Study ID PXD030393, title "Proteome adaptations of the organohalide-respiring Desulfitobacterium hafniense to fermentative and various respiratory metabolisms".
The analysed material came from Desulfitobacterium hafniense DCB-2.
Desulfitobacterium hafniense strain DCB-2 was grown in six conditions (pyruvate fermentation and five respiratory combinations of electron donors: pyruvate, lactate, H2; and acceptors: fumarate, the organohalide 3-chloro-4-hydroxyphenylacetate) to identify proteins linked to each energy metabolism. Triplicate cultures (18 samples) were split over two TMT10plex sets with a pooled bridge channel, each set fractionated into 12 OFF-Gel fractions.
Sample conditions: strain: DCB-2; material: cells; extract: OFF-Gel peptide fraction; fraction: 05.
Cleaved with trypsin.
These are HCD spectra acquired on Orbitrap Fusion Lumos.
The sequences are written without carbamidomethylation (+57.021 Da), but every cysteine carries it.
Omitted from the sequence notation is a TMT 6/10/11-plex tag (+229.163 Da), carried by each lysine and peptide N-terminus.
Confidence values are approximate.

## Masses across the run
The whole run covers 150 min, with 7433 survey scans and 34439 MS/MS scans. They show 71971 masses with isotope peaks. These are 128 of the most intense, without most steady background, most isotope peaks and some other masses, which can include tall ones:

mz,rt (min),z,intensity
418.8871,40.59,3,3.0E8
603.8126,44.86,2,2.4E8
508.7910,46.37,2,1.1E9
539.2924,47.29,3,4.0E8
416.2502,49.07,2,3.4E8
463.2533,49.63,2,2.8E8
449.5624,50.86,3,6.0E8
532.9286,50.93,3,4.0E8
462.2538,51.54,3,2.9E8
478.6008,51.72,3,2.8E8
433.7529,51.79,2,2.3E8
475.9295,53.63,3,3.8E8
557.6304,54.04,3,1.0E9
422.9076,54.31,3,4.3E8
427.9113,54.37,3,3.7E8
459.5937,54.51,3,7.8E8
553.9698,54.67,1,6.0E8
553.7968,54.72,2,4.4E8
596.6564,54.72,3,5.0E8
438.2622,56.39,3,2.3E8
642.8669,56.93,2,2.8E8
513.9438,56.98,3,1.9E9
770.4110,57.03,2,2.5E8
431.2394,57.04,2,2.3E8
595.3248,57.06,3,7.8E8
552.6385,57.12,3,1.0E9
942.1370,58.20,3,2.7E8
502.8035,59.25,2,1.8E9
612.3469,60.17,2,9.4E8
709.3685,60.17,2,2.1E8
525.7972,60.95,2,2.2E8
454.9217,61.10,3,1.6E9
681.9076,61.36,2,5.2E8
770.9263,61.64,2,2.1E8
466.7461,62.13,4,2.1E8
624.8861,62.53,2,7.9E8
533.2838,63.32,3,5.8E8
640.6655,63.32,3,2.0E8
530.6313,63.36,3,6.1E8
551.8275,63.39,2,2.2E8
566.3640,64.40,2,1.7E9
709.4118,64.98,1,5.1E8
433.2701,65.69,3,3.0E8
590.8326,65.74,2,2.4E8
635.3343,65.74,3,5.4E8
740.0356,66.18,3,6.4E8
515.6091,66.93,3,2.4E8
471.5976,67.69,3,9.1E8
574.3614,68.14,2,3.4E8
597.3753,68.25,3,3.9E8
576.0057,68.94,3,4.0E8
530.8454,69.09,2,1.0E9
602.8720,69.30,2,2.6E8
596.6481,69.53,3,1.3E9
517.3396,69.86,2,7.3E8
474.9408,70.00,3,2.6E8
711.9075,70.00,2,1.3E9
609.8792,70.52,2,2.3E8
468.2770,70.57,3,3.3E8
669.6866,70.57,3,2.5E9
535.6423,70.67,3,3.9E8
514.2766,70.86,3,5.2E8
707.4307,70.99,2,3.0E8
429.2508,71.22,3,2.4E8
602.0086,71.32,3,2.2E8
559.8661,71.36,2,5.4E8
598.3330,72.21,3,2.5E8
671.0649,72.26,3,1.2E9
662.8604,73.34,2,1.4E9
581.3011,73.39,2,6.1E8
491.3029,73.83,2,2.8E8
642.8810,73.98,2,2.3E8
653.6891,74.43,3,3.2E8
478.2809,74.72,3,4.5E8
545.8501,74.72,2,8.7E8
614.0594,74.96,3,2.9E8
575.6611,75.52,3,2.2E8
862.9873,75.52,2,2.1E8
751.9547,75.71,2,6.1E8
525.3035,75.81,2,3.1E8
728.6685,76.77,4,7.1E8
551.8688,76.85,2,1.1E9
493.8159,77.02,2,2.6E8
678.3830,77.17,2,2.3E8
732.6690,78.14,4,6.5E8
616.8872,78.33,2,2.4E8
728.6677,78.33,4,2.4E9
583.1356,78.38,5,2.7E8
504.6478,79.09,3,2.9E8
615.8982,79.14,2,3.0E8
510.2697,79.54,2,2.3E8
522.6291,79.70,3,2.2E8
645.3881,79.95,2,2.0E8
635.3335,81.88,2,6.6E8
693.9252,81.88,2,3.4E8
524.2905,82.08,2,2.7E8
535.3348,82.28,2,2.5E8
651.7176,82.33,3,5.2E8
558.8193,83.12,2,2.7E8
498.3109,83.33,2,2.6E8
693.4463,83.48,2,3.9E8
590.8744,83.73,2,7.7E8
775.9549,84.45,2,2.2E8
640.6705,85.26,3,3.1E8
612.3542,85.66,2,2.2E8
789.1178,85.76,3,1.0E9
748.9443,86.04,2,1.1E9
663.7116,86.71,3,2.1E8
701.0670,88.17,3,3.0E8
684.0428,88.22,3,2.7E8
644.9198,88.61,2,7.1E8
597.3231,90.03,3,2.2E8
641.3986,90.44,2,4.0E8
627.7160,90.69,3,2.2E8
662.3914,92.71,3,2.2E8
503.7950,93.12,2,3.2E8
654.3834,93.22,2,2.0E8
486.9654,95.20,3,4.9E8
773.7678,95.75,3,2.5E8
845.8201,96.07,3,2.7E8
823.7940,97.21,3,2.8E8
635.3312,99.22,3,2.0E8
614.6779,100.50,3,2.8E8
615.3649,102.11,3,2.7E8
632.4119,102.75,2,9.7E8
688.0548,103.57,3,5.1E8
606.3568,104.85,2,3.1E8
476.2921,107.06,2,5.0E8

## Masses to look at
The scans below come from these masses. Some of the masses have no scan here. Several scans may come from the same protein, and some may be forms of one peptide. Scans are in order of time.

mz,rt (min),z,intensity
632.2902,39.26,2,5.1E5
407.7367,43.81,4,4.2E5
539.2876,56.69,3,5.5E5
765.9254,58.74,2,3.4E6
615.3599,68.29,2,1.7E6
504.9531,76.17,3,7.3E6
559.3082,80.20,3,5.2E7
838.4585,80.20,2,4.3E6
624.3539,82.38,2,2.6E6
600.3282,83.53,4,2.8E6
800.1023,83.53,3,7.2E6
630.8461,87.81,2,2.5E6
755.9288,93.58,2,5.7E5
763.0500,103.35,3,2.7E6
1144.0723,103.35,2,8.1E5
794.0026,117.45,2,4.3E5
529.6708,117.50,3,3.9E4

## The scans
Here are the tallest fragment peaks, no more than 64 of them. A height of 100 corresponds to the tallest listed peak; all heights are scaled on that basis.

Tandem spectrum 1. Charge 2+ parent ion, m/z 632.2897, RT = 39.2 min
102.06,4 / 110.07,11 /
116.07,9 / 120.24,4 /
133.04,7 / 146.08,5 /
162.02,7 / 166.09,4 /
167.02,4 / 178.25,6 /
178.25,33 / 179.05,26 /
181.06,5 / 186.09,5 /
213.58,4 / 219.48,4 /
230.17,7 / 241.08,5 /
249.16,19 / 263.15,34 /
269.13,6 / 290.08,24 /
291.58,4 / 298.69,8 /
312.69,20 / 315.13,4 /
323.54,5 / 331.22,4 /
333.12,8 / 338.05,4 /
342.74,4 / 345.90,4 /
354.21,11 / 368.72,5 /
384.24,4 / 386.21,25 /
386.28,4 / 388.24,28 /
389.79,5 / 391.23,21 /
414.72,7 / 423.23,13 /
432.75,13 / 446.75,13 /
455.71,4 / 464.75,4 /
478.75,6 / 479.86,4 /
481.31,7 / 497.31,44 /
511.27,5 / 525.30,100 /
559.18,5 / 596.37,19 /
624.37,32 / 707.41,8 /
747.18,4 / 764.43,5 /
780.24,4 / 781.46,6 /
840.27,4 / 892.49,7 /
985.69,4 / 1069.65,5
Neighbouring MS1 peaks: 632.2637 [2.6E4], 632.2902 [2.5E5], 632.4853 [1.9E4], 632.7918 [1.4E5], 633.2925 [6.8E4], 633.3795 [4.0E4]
Annotation: 179.05 y1 +C, 331.22 b1 +T, 388.24 b2 +G, 525.30 b3 +H, 624.37 b4 +V, 312.69 b4^2, 386.21 b5^2 +M[Oxidation], 414.72 b6^2 +G, 478.75 b7^2 +Q, 290.08 y2-H2O, 707.41 b5-CH4SO, 764.43 b6-CH4SO, 892.49 b7-CH4SO, 497.31 a3, 596.37 a4, 186.09 internal-GQ, 315.13 internal-GQE, 333.12 internal-M[Oxidation]GQ, 102.06 immonium E, 110.07 immonium H, 133.04 immonium C(cam), 230.17 tag ion
Hits:
#1 TGHVM[Oxidation]GQEC - high
Source protein: Formate dehydrogenase (Dhaf_1509, B8FP36)

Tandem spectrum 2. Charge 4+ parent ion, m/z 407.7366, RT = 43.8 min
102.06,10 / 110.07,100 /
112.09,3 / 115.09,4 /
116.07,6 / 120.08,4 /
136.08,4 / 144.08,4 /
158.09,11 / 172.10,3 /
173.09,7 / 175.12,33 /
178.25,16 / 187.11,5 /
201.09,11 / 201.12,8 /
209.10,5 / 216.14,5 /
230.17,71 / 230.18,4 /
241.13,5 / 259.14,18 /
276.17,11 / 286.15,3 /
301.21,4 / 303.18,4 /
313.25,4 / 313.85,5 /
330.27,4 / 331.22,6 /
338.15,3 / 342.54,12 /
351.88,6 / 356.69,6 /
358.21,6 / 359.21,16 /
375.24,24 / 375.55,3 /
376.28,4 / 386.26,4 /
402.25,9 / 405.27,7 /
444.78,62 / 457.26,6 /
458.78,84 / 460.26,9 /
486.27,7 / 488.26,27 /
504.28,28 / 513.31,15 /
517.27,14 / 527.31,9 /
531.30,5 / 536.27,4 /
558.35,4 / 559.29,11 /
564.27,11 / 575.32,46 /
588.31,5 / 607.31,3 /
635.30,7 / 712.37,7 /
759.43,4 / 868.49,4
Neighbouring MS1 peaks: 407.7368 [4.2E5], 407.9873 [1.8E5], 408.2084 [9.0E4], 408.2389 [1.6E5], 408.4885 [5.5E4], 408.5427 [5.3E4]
Annotation: 175.12 y1 +R, 276.17 y2 +T, 375.24 y3 +V, 504.28 y4 +E, 575.32 y5 +A, 712.37 y6 +H, 356.69 y6^2, 359.21 b1 +E, 488.26 b2 +E, 559.29 b3 +A, 458.78 b4^2 +K, 527.31 b5^2 +H, 351.88 b5^3, 375.55 b6^3 +A, 158.09 y1-NH3, 259.14 y2-NH3, 358.21 y3-NH3, 486.27 y4-H2O, 331.22 a1, 460.26 a2, 531.30 a3, 173.09 internal-EA-CO, 201.09 internal-EA, 201.12 internal-VT, 209.10 internal-HA, 338.15 internal-HAE, 558.35 internal-EAK, 102.06 immonium E, 110.07 immonium H, 112.09 immonium R-NH3, 230.17 tag ion
Hits:
#1 EEAKHAEVTR - high
Source protein: Formate dehydrogenase (Dhaf_1509, B8FP36)

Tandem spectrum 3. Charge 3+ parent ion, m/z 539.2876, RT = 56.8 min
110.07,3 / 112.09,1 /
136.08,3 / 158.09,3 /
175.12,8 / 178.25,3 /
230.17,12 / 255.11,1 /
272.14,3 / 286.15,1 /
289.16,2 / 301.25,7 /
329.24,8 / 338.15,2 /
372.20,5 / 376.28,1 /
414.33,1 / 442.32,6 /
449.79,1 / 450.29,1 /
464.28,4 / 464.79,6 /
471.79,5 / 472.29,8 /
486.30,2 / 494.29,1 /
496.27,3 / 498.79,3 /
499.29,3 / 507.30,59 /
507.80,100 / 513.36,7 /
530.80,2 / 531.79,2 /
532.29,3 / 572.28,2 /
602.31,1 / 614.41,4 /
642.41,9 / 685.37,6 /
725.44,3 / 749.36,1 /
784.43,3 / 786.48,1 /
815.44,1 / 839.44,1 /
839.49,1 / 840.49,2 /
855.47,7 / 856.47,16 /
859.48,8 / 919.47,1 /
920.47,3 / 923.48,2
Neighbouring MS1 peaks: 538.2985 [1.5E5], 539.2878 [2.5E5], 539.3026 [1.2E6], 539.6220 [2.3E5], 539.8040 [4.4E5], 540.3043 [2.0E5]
Annotation: 175.12 y1 +R, 815.44 y7, 496.27 b2 +EH, 158.09 y1-NH3, 110.07 immonium H, 112.09 immonium R-NH3, 136.08 immonium Y, 230.17 tag ion
Hits:
#1 EHYAAGIQENVR - fairly high
Source protein: histidine kinase (Dhaf_3592, B8FQS2)

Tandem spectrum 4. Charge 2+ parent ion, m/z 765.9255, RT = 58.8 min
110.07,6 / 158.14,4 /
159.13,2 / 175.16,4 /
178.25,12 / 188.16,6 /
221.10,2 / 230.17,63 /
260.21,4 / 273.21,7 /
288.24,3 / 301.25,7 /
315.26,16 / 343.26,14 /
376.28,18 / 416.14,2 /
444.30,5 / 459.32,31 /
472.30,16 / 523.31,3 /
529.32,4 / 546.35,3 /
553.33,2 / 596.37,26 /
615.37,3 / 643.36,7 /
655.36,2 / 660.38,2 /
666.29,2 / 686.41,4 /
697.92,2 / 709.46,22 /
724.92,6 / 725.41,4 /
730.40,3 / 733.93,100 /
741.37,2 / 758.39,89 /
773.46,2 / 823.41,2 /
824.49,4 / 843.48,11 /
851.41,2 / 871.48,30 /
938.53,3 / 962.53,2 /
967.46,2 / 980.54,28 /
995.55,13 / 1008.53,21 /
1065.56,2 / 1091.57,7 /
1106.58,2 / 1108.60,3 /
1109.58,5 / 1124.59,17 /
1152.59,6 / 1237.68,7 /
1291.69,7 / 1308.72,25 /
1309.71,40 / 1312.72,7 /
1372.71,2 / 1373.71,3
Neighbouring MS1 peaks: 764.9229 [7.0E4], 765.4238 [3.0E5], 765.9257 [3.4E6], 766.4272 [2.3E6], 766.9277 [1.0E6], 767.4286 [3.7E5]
Annotation: 376.28 y1 +K, 523.31 y2 +M[Oxidation], 660.38 y3 +H, 773.46 y4 +I, 343.26 b1 +I, 472.30 b2 +E, 529.32 b3 +G, 643.36 b4 +N, 758.39 b5 +D, 871.48 b6 +I, 1008.53 b7 +H, 459.32 y2-CH4SO, 596.37 y3-CH4SO, 709.46 y4-CH4SO, 824.49 y5-CH4SO, 938.53 y6-CH4SO, 995.55 y7-CH4SO, 1124.59 y8-CH4SO, 741.37 b5-NH3, 1091.57 b8-CH4SO, 315.26 a1, 444.30 a2, 615.37 a4, 730.40 a5, 843.48 a6, 980.54 a7, 733.93 precursor-CH4SO^2, 416.14 internal-EGND, 110.07 immonium H, 230.17 tag ion
Hits:
#1 IEGNDIHM[Oxidation]K - high
Source protein: Formate dehydrogenase (Dhaf_1509, B8FP36)

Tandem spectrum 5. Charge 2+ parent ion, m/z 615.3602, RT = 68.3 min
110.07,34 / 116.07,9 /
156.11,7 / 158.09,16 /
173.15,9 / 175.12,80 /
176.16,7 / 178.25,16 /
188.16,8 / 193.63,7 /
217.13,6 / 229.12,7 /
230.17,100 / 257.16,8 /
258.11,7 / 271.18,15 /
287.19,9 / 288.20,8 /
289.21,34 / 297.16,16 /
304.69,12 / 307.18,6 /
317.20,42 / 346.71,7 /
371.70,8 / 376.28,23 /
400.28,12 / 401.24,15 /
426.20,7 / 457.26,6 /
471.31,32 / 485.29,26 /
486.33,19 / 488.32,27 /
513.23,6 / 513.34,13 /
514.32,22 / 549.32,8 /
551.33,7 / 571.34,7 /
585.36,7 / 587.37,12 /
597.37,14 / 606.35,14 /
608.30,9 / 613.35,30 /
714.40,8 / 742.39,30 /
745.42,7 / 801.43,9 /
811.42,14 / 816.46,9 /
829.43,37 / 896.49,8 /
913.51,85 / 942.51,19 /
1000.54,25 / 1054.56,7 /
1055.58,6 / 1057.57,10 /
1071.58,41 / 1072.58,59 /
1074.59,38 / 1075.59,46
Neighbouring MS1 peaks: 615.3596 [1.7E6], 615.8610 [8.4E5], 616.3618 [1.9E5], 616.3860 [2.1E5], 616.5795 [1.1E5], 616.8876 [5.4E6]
Annotation: 175.12 y1 +R, 288.20 y2 +L, 488.32 y4 +SL, 745.42 y6 +QE, 816.46 y7 +A, 913.51 y8 +P, 457.26 y8^2, 317.20 b1 +S, 485.29 b3 +PA, 613.35 b4 +Q, 742.39 b5 +E, 829.43 b6 +S, 942.51 b7 +L, 158.09 y1-NH3, 271.18 y2-NH3, 896.49 y8-NH3, 811.42 b6-H2O, 289.21 a1, 585.36 a4, 714.40 a5, 801.43 a6, 606.35 precursor-H2O^2, 258.11 internal-QE, 297.16 internal-PAQ, 426.20 internal-PAQE, 513.23 internal-PAQES, 230.17 tag ion
Hits:
#1 SPAQESLLR - high
Source protein: Cobyrinate a,c-diamide synthase (cbiA, B8G244)

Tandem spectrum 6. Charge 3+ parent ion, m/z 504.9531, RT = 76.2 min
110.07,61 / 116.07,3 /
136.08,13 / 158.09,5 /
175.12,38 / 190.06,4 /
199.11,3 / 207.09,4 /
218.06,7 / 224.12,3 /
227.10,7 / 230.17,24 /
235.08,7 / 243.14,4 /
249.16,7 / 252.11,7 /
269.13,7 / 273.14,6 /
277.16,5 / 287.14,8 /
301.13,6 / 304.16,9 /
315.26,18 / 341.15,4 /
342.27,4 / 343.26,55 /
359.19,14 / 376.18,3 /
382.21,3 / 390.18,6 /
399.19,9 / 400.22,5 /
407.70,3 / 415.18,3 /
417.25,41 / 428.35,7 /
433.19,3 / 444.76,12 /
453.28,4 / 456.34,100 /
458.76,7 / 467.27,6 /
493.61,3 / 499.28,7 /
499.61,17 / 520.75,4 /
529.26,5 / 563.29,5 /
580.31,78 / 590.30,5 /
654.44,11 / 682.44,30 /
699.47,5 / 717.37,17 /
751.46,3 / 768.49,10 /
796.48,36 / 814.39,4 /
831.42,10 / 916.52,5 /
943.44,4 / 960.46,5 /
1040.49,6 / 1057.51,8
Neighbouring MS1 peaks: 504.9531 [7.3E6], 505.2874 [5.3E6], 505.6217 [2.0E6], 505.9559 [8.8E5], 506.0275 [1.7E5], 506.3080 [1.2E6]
Annotation: 175.12 y1 +R, 304.16 y2 +E, 417.25 y3 +L, 580.31 y4 +Y, 717.37 y5 +H, 359.19 y5^2, 831.42 y6 +N, 960.46 y7 +E, 1057.51 y8 +P, 529.26 y8^2, 343.26 b1 +I, 456.34 b2 +L, 682.44 b4 +PE, 796.48 b5 +N, 467.27 b6^2 +H, 158.09 y1-NH3, 287.14 y2-NH3, 400.22 y3-NH3, 563.29 y4-NH3, 814.39 y6-NH3, 407.70 y6-NH3^2, 943.44 y7-NH3, 1040.49 y8-NH3, 520.75 y8-NH3^2, 916.52 b6-NH3, 458.76 b6-NH3^2, 315.26 a1, 428.35 a2, 654.44 a4, 768.49 a5, 499.28 precursor-NH3^3, 199.11 internal-PE-CO, 224.12 internal-NH-CO, 227.10 internal-PE, 243.14 internal-LE, 249.16 internal-YL-CO, 252.11 internal-NH, 273.14 internal-HY-CO, 277.16 internal-YL, 301.13 internal-HY, 341.15 internal-PEN, 415.18 internal-NHY, 110.07 immonium H, 136.08 immonium Y, 230.17 tag ion
Hits:
#1 ILPENHYLER - high
Source protein: Formate dehydrogenase (Dhaf_1509, B8FP36)

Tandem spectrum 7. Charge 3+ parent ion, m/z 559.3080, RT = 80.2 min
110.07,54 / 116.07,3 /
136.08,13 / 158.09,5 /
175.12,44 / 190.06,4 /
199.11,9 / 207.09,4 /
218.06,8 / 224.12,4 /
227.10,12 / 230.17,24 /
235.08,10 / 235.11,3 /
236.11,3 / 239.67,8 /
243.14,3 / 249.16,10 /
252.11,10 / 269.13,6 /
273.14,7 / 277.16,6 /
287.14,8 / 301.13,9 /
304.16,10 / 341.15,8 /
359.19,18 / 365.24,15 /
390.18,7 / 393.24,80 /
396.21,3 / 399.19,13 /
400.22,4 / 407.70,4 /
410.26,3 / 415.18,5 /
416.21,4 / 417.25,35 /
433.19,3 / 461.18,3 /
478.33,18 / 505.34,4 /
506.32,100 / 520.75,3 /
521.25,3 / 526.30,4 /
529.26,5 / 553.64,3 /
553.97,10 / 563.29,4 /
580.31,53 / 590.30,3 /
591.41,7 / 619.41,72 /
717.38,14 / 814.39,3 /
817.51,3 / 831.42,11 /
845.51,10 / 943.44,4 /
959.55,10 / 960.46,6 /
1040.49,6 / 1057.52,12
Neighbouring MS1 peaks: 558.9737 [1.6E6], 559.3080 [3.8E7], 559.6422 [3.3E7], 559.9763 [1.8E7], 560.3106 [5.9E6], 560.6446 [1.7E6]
Relative to scan 6, the neutral mass is about 163.06 Da heavier. Shared peaks include scan 6's y3, y4, y5, y5^2, y6, y7, y8 and y8^2. Shifted by that mass: scan 6's b1 to 506.32 (b2 here), b2 to 619.41 (b3 here), b4 to 845.51 (b5 here), b5 to 959.55 (b6 here).
Annotation: 175.12 y1 +R, 304.16 y2 +E, 417.25 y3 +L, 580.31 y4 +Y, 717.38 y5 +H, 359.19 y5^2, 831.42 y6 +N, 416.21 y6^2, 960.46 y7 +E, 1057.52 y8 +P, 529.26 y8^2, 393.24 b1 +Y, 506.32 b2 +I, 619.41 b3 +L, 845.51 b5 +PE, 959.55 b6 +N, 158.09 y1-NH3, 287.14 y2-NH3, 400.22 y3-NH3, 563.29 y4-NH3, 814.39 y6-NH3, 407.70 y6-NH3^2, 943.44 y7-NH3, 1040.49 y8-NH3, 520.75 y8-NH3^2, 365.24 a1, 478.33 a2, 591.41 a3, 817.51 a5, 553.64 precursor-NH3^3, 199.11 internal-PE-CO, 224.12 internal-NH-CO, 227.10 internal-PE, 243.14 internal-LE, 249.16 internal-YL-CO, 252.11 internal-NH, 273.14 internal-HY-CO, 277.16 internal-YL, 301.13 internal-HY, 341.15 internal-PEN, 415.18 internal-NHY, 110.07 immonium H, 136.08 immonium Y, 230.17 tag ion, 521.25 y8-NH3^2 M+1
Hits:
#1 YILPENHYLER - high
Source protein: Formate dehydrogenase (Dhaf_1509, B8FP36)

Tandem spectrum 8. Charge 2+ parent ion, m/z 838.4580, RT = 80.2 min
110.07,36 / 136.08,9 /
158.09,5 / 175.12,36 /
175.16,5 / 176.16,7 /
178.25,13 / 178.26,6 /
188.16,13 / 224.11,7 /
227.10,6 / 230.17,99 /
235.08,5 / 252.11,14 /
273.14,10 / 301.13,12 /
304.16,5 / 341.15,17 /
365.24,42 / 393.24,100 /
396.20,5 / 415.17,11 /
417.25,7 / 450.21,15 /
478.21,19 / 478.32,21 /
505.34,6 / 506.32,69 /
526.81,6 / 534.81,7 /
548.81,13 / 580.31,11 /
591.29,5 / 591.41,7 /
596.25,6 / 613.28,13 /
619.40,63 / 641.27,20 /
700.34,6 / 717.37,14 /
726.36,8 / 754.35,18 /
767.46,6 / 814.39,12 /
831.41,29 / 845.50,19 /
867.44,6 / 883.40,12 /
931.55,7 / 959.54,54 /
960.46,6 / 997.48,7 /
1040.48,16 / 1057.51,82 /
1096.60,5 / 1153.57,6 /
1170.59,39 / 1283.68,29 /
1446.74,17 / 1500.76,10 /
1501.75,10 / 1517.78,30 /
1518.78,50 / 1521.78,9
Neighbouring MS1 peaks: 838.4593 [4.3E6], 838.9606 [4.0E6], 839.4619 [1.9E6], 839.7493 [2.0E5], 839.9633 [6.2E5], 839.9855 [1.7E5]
The same neutral mass as scan 7, in a different charge state and at about the same time. Shared peaks include that scan's y1, y2, y3, y4, y5, y6, y7 and y8.
Annotation: 175.12 y1 +R, 304.16 y2 +E, 417.25 y3 +L, 580.31 y4 +Y, 717.37 y5 +H, 831.41 y6 +N, 960.46 y7 +E, 1057.51 y8 +P, 1170.59 y9 +L, 1283.68 y10 +I, 393.24 b1 +Y, 506.32 b2 +I, 619.40 b3 +L, 845.50 b5 +PE, 959.54 b6 +N, 1096.60 b7 +H, 548.81 b7^2, 158.09 y1-NH3, 700.34 y5-NH3, 814.39 y6-NH3, 1040.48 y8-NH3, 1153.57 y9-NH3, 365.24 a1, 478.32 a2, 591.41 a3, 931.55 a6, 224.11 internal-NH-CO, 227.10 internal-PE, 252.11 internal-NH, 273.14 internal-HY-CO, 301.13 internal-HY, 341.15 internal-PEN, 415.17 internal-NHY, 478.21 internal-PENH, 641.27 internal-PENHY, 754.35 internal-PENHYL, 110.07 immonium H, 136.08 immonium Y, 230.17 tag ion
Hits:
#1 YILPENHYLER - high
Source protein: Formate dehydrogenase (Dhaf_1509, B8FP36)

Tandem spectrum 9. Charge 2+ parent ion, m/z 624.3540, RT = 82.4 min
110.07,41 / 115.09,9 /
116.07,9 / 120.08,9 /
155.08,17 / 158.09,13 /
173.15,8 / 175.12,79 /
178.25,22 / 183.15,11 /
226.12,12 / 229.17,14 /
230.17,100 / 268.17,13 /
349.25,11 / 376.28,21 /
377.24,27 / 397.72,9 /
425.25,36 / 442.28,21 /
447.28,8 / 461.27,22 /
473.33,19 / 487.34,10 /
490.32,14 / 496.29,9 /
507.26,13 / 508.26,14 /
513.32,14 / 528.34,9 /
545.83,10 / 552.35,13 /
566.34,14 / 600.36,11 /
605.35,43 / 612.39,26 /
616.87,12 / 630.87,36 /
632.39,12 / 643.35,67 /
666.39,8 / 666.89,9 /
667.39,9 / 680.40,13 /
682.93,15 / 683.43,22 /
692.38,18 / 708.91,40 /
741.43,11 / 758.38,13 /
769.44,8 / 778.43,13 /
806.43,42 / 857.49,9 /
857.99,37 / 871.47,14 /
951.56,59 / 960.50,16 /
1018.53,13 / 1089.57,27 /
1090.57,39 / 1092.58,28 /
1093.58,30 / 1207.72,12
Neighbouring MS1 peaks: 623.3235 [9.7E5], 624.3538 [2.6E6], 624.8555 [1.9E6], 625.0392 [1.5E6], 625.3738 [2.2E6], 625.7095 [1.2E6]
Annotation: 175.12 y1 +R, 442.28 y4 +PGL, 643.35 y6 +SN, 758.38 y7 +D, 871.47 y8 +L, 377.24 b1 +F, 490.32 b2 +L, 605.35 b3 +D, 692.38 b4 +S, 806.43 b5 +N, 960.50 b7 +PG, 158.09 y1-NH3, 425.25 y4-NH3, 349.25 a1, 778.43 a5, 268.17 internal-PGL, 120.08 immonium F, 230.17 tag ion
Hits:
#1 FLDSNPGLR - high
Source protein: AAA ATPase central domain protein (Dhaf_3309, B8G2H7)
Probable second peptide in the scan: YDGKPIEVGPLAR, 3+, precursor 625.04. Ions: 508.26 b2, 513.32 y5, 612.39 y6, 741.43 y7, 951.56 y9

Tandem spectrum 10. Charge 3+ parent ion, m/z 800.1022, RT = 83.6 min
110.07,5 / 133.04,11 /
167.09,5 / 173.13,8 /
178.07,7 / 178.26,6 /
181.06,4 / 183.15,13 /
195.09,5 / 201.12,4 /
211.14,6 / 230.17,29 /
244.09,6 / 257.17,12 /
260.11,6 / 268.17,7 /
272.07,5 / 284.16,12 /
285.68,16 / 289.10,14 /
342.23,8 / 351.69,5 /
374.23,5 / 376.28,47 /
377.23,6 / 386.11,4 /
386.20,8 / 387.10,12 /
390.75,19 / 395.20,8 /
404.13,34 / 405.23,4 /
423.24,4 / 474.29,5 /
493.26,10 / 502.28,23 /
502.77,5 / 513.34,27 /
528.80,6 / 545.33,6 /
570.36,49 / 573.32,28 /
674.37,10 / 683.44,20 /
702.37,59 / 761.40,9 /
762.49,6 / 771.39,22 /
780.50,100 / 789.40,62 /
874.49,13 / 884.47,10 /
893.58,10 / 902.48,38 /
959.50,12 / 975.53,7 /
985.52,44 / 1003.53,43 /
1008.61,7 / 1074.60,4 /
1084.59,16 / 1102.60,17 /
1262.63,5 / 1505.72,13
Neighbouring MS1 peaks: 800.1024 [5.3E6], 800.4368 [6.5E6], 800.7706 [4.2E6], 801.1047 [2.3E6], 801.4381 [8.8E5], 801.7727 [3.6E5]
Annotation: 376.28 y1 +K, 513.34 y2 +H, 257.17 y2^2, 570.36 y3 +G, 285.68 y3^2, 683.44 y4 +L, 342.23 y4^2, 780.50 y5 +P, 390.75 y5^2, 893.58 y6 +I, 1008.61 y7 +D, 374.23 b2 +GS, 502.28 b3 +Q, 573.32 b4 +A, 702.37 b5 +E, 789.40 b6 +S, 902.48 b7 +L, 1003.53 b8 +T, 1102.60 b9 +V, 1262.63 b10 +C, 1505.72 b12 +QD, 771.39 b6-H2O, 884.47 b7-H2O, 985.52 b8-H2O, 1084.59 b9-H2O, 474.29 a3, 545.33 a4, 674.37 a5, 761.40 a6, 874.49 a7, 975.53 a8, 1074.60 a9, 167.09 internal-GH-CO, 173.13 internal-SL-CO, 183.15 internal-IP-CO, 195.09 internal-GH, 201.12 internal-SL, 211.14 internal-IP, 244.09 internal-QD, 260.11 internal-VC, 268.17 internal-PLG, 289.10 internal-CQ, 404.13 internal-CQD, 405.23 internal-PLGH, 110.07 immonium H, 133.04 immonium C(cam), 230.17 tag ion
Hits:
#1 GSQAESLTVCQDIPLGHK - high
Source protein: SAF domain protein (Dhaf_3274, B8G2E2)

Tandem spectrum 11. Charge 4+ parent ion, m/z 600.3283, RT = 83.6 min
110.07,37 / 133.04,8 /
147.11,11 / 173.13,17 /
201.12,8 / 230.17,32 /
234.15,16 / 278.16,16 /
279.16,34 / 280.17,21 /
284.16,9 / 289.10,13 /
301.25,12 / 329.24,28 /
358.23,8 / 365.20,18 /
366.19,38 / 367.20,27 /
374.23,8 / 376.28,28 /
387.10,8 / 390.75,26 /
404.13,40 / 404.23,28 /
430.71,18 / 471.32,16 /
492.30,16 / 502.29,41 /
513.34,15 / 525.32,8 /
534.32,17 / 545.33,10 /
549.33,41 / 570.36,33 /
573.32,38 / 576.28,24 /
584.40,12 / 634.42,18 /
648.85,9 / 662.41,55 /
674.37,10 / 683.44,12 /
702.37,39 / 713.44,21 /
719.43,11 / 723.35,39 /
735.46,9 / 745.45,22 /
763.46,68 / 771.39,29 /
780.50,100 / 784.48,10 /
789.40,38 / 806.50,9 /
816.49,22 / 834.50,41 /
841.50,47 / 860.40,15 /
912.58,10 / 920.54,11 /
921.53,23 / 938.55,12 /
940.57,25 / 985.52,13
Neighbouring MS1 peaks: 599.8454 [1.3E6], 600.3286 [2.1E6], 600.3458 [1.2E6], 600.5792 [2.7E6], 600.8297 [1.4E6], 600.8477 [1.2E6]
The same neutral mass as scan 10, in a different charge state and at about the same time. Shared peaks include scan 10's b5, b6, y1, y2, y3, y4, y5 and y5^2.
Annotation: 376.28 y1 +K, 513.34 y2 +H, 570.36 y3 +G, 683.44 y4 +L, 780.50 y5 +P, 390.75 y5^2, 648.85 y9^2, 374.23 b2 +GS, 502.29 b3 +Q, 573.32 b4 +A, 702.37 b5 +E, 789.40 b6 +S, 771.39 b6-H2O, 985.52 b8-H2O, 545.33 a4, 674.37 a5, 404.13 internal-CQD, 110.07 immonium H, 133.04 immonium C(cam), 230.17 tag ion
Hits:
#1 GSQAESLTVCQDIPLGHK - high
Source protein: SAF domain protein (Dhaf_3274, B8G2E2)

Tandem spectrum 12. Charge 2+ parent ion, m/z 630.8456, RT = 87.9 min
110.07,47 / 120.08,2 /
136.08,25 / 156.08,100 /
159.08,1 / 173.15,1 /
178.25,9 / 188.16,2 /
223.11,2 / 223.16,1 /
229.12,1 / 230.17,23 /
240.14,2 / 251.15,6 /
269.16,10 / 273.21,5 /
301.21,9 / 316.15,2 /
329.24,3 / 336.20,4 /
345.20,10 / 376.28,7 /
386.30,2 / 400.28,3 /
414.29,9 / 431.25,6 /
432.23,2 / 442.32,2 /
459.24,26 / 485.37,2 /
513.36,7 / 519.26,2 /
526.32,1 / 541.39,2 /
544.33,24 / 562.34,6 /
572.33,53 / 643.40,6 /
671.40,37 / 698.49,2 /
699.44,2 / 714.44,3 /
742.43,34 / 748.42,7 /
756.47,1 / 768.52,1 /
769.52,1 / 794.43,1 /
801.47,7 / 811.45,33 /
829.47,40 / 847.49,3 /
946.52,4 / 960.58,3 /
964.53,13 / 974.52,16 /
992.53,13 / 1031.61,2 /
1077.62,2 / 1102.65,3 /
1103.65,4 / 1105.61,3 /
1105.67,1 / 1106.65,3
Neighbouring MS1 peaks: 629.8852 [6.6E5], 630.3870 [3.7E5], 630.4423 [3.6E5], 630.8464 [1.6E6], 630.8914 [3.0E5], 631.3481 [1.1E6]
Annotation: 156.08 y1 +H, 269.16 y2 +L, 432.23 y3 +Y, 519.26 y4 +S, 345.20 b1 +D, 459.24 b2 +N, 572.33 b3 +I, 671.40 b4 +V, 742.43 b5 +A, 829.47 b6 +S, 992.53 b7 +Y, 1105.61 b8 +L, 251.15 y2-H2O, 811.45 b6-H2O, 974.52 b7-H2O, 431.25 a2, 544.33 a3, 643.40 a4, 714.44 a5, 801.47 a6, 964.53 a7, 1077.62 a8, 159.08 internal-AS, 110.07 immonium H, 136.08 immonium Y, 230.17 tag ion
Hits:
#1 DNIVASYLH - high
Source protein: Cobyrinate a,c-diamide synthase (cbiA, B8G244)

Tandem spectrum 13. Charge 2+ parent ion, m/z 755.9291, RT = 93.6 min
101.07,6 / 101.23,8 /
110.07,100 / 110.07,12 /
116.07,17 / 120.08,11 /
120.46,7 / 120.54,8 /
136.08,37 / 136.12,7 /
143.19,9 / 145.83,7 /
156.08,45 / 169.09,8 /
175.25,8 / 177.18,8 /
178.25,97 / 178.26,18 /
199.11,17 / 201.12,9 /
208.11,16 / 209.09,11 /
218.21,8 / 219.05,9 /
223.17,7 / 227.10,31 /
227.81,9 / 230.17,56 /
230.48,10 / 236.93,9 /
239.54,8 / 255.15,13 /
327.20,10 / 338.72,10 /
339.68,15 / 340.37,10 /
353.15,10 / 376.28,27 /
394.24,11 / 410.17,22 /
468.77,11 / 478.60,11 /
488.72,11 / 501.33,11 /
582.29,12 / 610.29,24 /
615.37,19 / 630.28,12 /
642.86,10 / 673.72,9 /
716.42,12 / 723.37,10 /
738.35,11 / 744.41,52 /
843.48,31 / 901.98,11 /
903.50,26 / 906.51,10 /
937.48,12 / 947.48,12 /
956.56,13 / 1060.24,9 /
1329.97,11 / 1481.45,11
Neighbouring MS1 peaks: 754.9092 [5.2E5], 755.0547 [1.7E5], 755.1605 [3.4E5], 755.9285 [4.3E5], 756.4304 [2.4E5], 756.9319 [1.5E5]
Annotation: 156.08 y1 +H, 255.15 y2 +V, 501.33 b3 +SLA, 615.37 b4 +N, 744.41 b5 +E, 843.48 b6 +V, 956.56 b7 +L, 716.42 a5, 101.07 immonium Q, 110.07 immonium H, 230.17 tag ion
Hits:
#1 SLANEVLQTAVH - high
Source protein: AAA ATPase central domain protein (Dhaf_3309, B8G2H7)

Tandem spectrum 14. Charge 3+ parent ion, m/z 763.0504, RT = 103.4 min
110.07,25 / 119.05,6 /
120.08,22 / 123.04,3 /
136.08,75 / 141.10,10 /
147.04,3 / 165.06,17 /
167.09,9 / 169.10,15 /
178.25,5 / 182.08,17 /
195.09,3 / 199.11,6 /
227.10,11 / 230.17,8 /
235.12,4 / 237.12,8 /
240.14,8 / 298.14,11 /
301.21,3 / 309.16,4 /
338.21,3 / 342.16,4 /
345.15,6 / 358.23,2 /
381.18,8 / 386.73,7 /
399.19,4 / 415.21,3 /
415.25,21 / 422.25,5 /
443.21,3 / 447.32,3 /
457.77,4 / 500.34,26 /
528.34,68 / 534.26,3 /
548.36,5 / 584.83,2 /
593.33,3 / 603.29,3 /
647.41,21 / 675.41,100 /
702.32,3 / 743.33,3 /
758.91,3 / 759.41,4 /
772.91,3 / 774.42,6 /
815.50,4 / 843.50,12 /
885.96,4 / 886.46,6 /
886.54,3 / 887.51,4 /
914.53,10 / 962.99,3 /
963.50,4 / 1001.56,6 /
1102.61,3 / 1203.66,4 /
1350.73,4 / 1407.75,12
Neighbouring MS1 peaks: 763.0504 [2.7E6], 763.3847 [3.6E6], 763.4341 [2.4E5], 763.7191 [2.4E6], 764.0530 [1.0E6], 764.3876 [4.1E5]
Annotation: 182.08 y1 +Y, 345.15 y2 +Y, 743.33 y6, 301.21 b1 +A, 358.23 b2 +G, 415.25 b3 +G, 528.34 b4 +L, 675.41 b5 +F, 843.50 b7 +PA, 914.53 b8 +A, 1001.56 b9 +S, 1102.61 b10 +T, 1203.66 b11 +T, 1350.73 b12 +F, 1407.75 b13 +G, 772.91 b14^2 +H, 885.96 b16^2 +PE, 962.99 b18-H2O^2, 500.34 a4, 647.41 a5, 815.50 a7, 886.54 a8, 141.10 internal-PA-CO, 167.09 internal-GH-CO, 169.10 internal-PA, 195.09 internal-GH, 199.11 internal-PE-CO, 227.10 internal-PE, 235.12 internal-HP, 240.14 internal-PAA, 298.14 internal-PEA, 342.16 internal-FGH, 399.19 internal-PEAT, 443.21 internal-TFGH, 110.07 immonium H, 120.08 immonium F, 136.08 immonium Y, 230.17 tag ion, 886.46 b16^2 M+1, 963.50 b18-H2O^2 M+1
Hits:
#1 AGGLFPAASTTFGHPEATYY - high
Source protein: Formate dehydrogenase (Dhaf_1509, B8FP36)

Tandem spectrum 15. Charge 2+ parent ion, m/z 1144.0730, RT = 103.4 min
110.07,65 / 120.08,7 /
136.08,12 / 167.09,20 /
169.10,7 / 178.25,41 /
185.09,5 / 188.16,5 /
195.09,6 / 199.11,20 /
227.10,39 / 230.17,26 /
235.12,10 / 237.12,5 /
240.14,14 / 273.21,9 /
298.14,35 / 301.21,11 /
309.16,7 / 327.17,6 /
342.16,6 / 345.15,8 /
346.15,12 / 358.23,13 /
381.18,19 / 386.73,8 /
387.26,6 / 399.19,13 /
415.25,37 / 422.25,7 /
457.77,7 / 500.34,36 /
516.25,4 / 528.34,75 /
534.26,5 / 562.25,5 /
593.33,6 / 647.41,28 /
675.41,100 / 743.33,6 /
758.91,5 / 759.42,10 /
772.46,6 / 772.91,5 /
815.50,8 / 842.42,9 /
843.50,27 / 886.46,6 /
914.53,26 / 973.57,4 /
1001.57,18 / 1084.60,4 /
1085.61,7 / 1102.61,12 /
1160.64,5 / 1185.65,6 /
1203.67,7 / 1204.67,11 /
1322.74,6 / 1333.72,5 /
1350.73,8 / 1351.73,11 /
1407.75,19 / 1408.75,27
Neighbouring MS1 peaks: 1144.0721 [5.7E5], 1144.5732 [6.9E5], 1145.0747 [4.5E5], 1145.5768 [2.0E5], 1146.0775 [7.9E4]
Same neutral mass as scan 14, at another charge and at about the same time. The peaks in common include that scan's b9, b10, b11, b12, b13, b14^2, y2 and y6.
Annotation: 345.15 y2 +YY, 743.33 y6, 301.21 b1 +A, 358.23 b2 +G, 415.25 b3 +G, 528.34 b4 +L, 675.41 b5 +F, 772.46 b6 +P, 843.50 b7 +A, 914.53 b8 +A, 1001.57 b9 +S, 1102.61 b10 +T, 1203.67 b11 +T, 1350.73 b12 +F, 1407.75 b13 +G, 772.91 b14^2 +H, 1084.60 b10-H2O, 1185.65 b11-H2O, 273.21 a1, 387.26 a3, 500.34 a4, 647.41 a5, 815.50 a7, 973.57 a9, 1322.74 a12, 167.09 internal-GH-CO, 169.10 internal-PA, 195.09 internal-GH, 199.11 internal-PE-CO, 227.10 internal-PE, 235.12 internal-HP, 240.14 internal-PAA, 298.14 internal-PEA, 327.17 internal-PAAS, 342.16 internal-FGH, 399.19 internal-PEAT, 562.25 internal-PEATY, 110.07 immonium H, 120.08 immonium F, 136.08 immonium Y, 230.17 tag ion, 1204.67 b11 M+1, 1351.73 b12 M+1, 1408.75 b13 M+1
Hits:
#1 AGGLFPAASTTFGHPEATYY - high
Source protein: Formate dehydrogenase (Dhaf_1509, B8FP36)

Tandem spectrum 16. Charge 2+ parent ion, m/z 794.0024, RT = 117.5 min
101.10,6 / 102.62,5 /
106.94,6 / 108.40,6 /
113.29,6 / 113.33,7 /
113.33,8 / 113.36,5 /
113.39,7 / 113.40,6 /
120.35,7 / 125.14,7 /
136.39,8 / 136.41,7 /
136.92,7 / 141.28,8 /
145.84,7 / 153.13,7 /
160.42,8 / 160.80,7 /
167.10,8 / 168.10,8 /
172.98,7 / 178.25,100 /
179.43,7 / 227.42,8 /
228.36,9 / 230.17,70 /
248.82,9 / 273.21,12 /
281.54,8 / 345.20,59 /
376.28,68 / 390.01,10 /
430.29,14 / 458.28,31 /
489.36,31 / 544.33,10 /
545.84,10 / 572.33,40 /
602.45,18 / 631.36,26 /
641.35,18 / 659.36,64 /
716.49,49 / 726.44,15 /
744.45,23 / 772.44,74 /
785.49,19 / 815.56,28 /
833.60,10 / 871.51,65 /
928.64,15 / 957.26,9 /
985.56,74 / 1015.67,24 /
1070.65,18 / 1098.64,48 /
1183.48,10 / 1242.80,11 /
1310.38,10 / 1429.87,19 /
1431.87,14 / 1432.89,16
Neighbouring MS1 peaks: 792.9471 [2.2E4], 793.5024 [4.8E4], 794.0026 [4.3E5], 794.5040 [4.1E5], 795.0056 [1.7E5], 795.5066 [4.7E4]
Annotation: 376.28 y1 +K, 489.36 y2 +I, 602.45 y3 +L, 716.49 y4 +N, 815.56 y5 +V, 928.64 y6 +L, 1015.67 y7 +S, 1242.80 y9 +LN, 345.20 b1 +D, 458.28 b2 +L, 572.33 b3 +N, 659.36 b4 +S, 772.44 b5 +L, 871.51 b6 +V, 985.56 b7 +N, 1098.64 b8 +L, 641.35 b4-H2O, 430.29 a2, 544.33 a3, 631.36 a4, 744.45 a5, 1070.65 a8, 785.49 precursor-NH3^2, 230.17 tag ion
Hits:
#1 DLNSLVNLIK - high
Source protein: AAA ATPase central domain protein (Dhaf_3309, B8G2H7)

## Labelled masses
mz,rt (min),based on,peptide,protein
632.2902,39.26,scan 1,TGHVM[Oxidation]GQEC,Formate dehydrogenase (B8FP36)
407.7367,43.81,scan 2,EEAKHAEVTR,Formate dehydrogenase (B8FP36)
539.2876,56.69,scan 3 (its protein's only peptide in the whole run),EHYAAGIQENVR,histidine kinase (B8FQS2) (rests on one peptide)
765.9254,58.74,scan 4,IEGNDIHM[Oxidation]K,Formate dehydrogenase (B8FP36)
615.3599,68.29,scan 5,SPAQESLLR,cbiA
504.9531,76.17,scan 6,ILPENHYLER,Formate dehydrogenase (B8FP36)
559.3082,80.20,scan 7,YILPENHYLER,Formate dehydrogenase (B8FP36)
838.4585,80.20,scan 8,YILPENHYLER,Formate dehydrogenase (B8FP36)
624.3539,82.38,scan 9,FLDSNPGLR,AAA ATPase central domain protein (B8G2H7)
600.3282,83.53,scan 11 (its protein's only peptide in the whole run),GSQAESLTVCQDIPLGHK,SAF domain protein (B8G2E2) (rests on one peptide)
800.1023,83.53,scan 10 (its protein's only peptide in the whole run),GSQAESLTVCQDIPLGHK,SAF domain protein (B8G2E2) (rests on one peptide)
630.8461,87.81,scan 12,DNIVASYLH,cbiA
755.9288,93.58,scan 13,SLANEVLQTAVH,AAA ATPase central domain protein (B8G2H7)
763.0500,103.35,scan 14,AGGLFPAASTTFGHPEATYY,Formate dehydrogenase (B8FP36)
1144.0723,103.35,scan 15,AGGLFPAASTTFGHPEATYY,Formate dehydrogenase (B8FP36)
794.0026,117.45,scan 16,DLNSLVNLIK,AAA ATPase central domain protein (B8G2H7)
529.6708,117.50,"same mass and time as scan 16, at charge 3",DLNSLVNLIK,AAA ATPase central domain protein (B8G2H7)

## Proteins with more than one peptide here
- Scans 1, 2, 4, 6, 7, 8, 14 and 15: 6 peptides of Formate dehydrogenase (Dhaf_1509, B8FP36). These scans cover residues 35-44, 70-78, 357-376, 463-473 and 715-723 of its 732 residues.
- Scans 5 and 12: 2 peptides of Cobyrinate a,c-diamide synthase (cbiA, B8G244). These scans cover residues 157-165 and 459-467 of its 488 residues.
- Scans 9, 13 and 16: 3 peptides of AAA ATPase central domain protein (Dhaf_3309, B8G2H7). These scans cover residues 183-194, 369-378 and 511-519 of its 617 residues.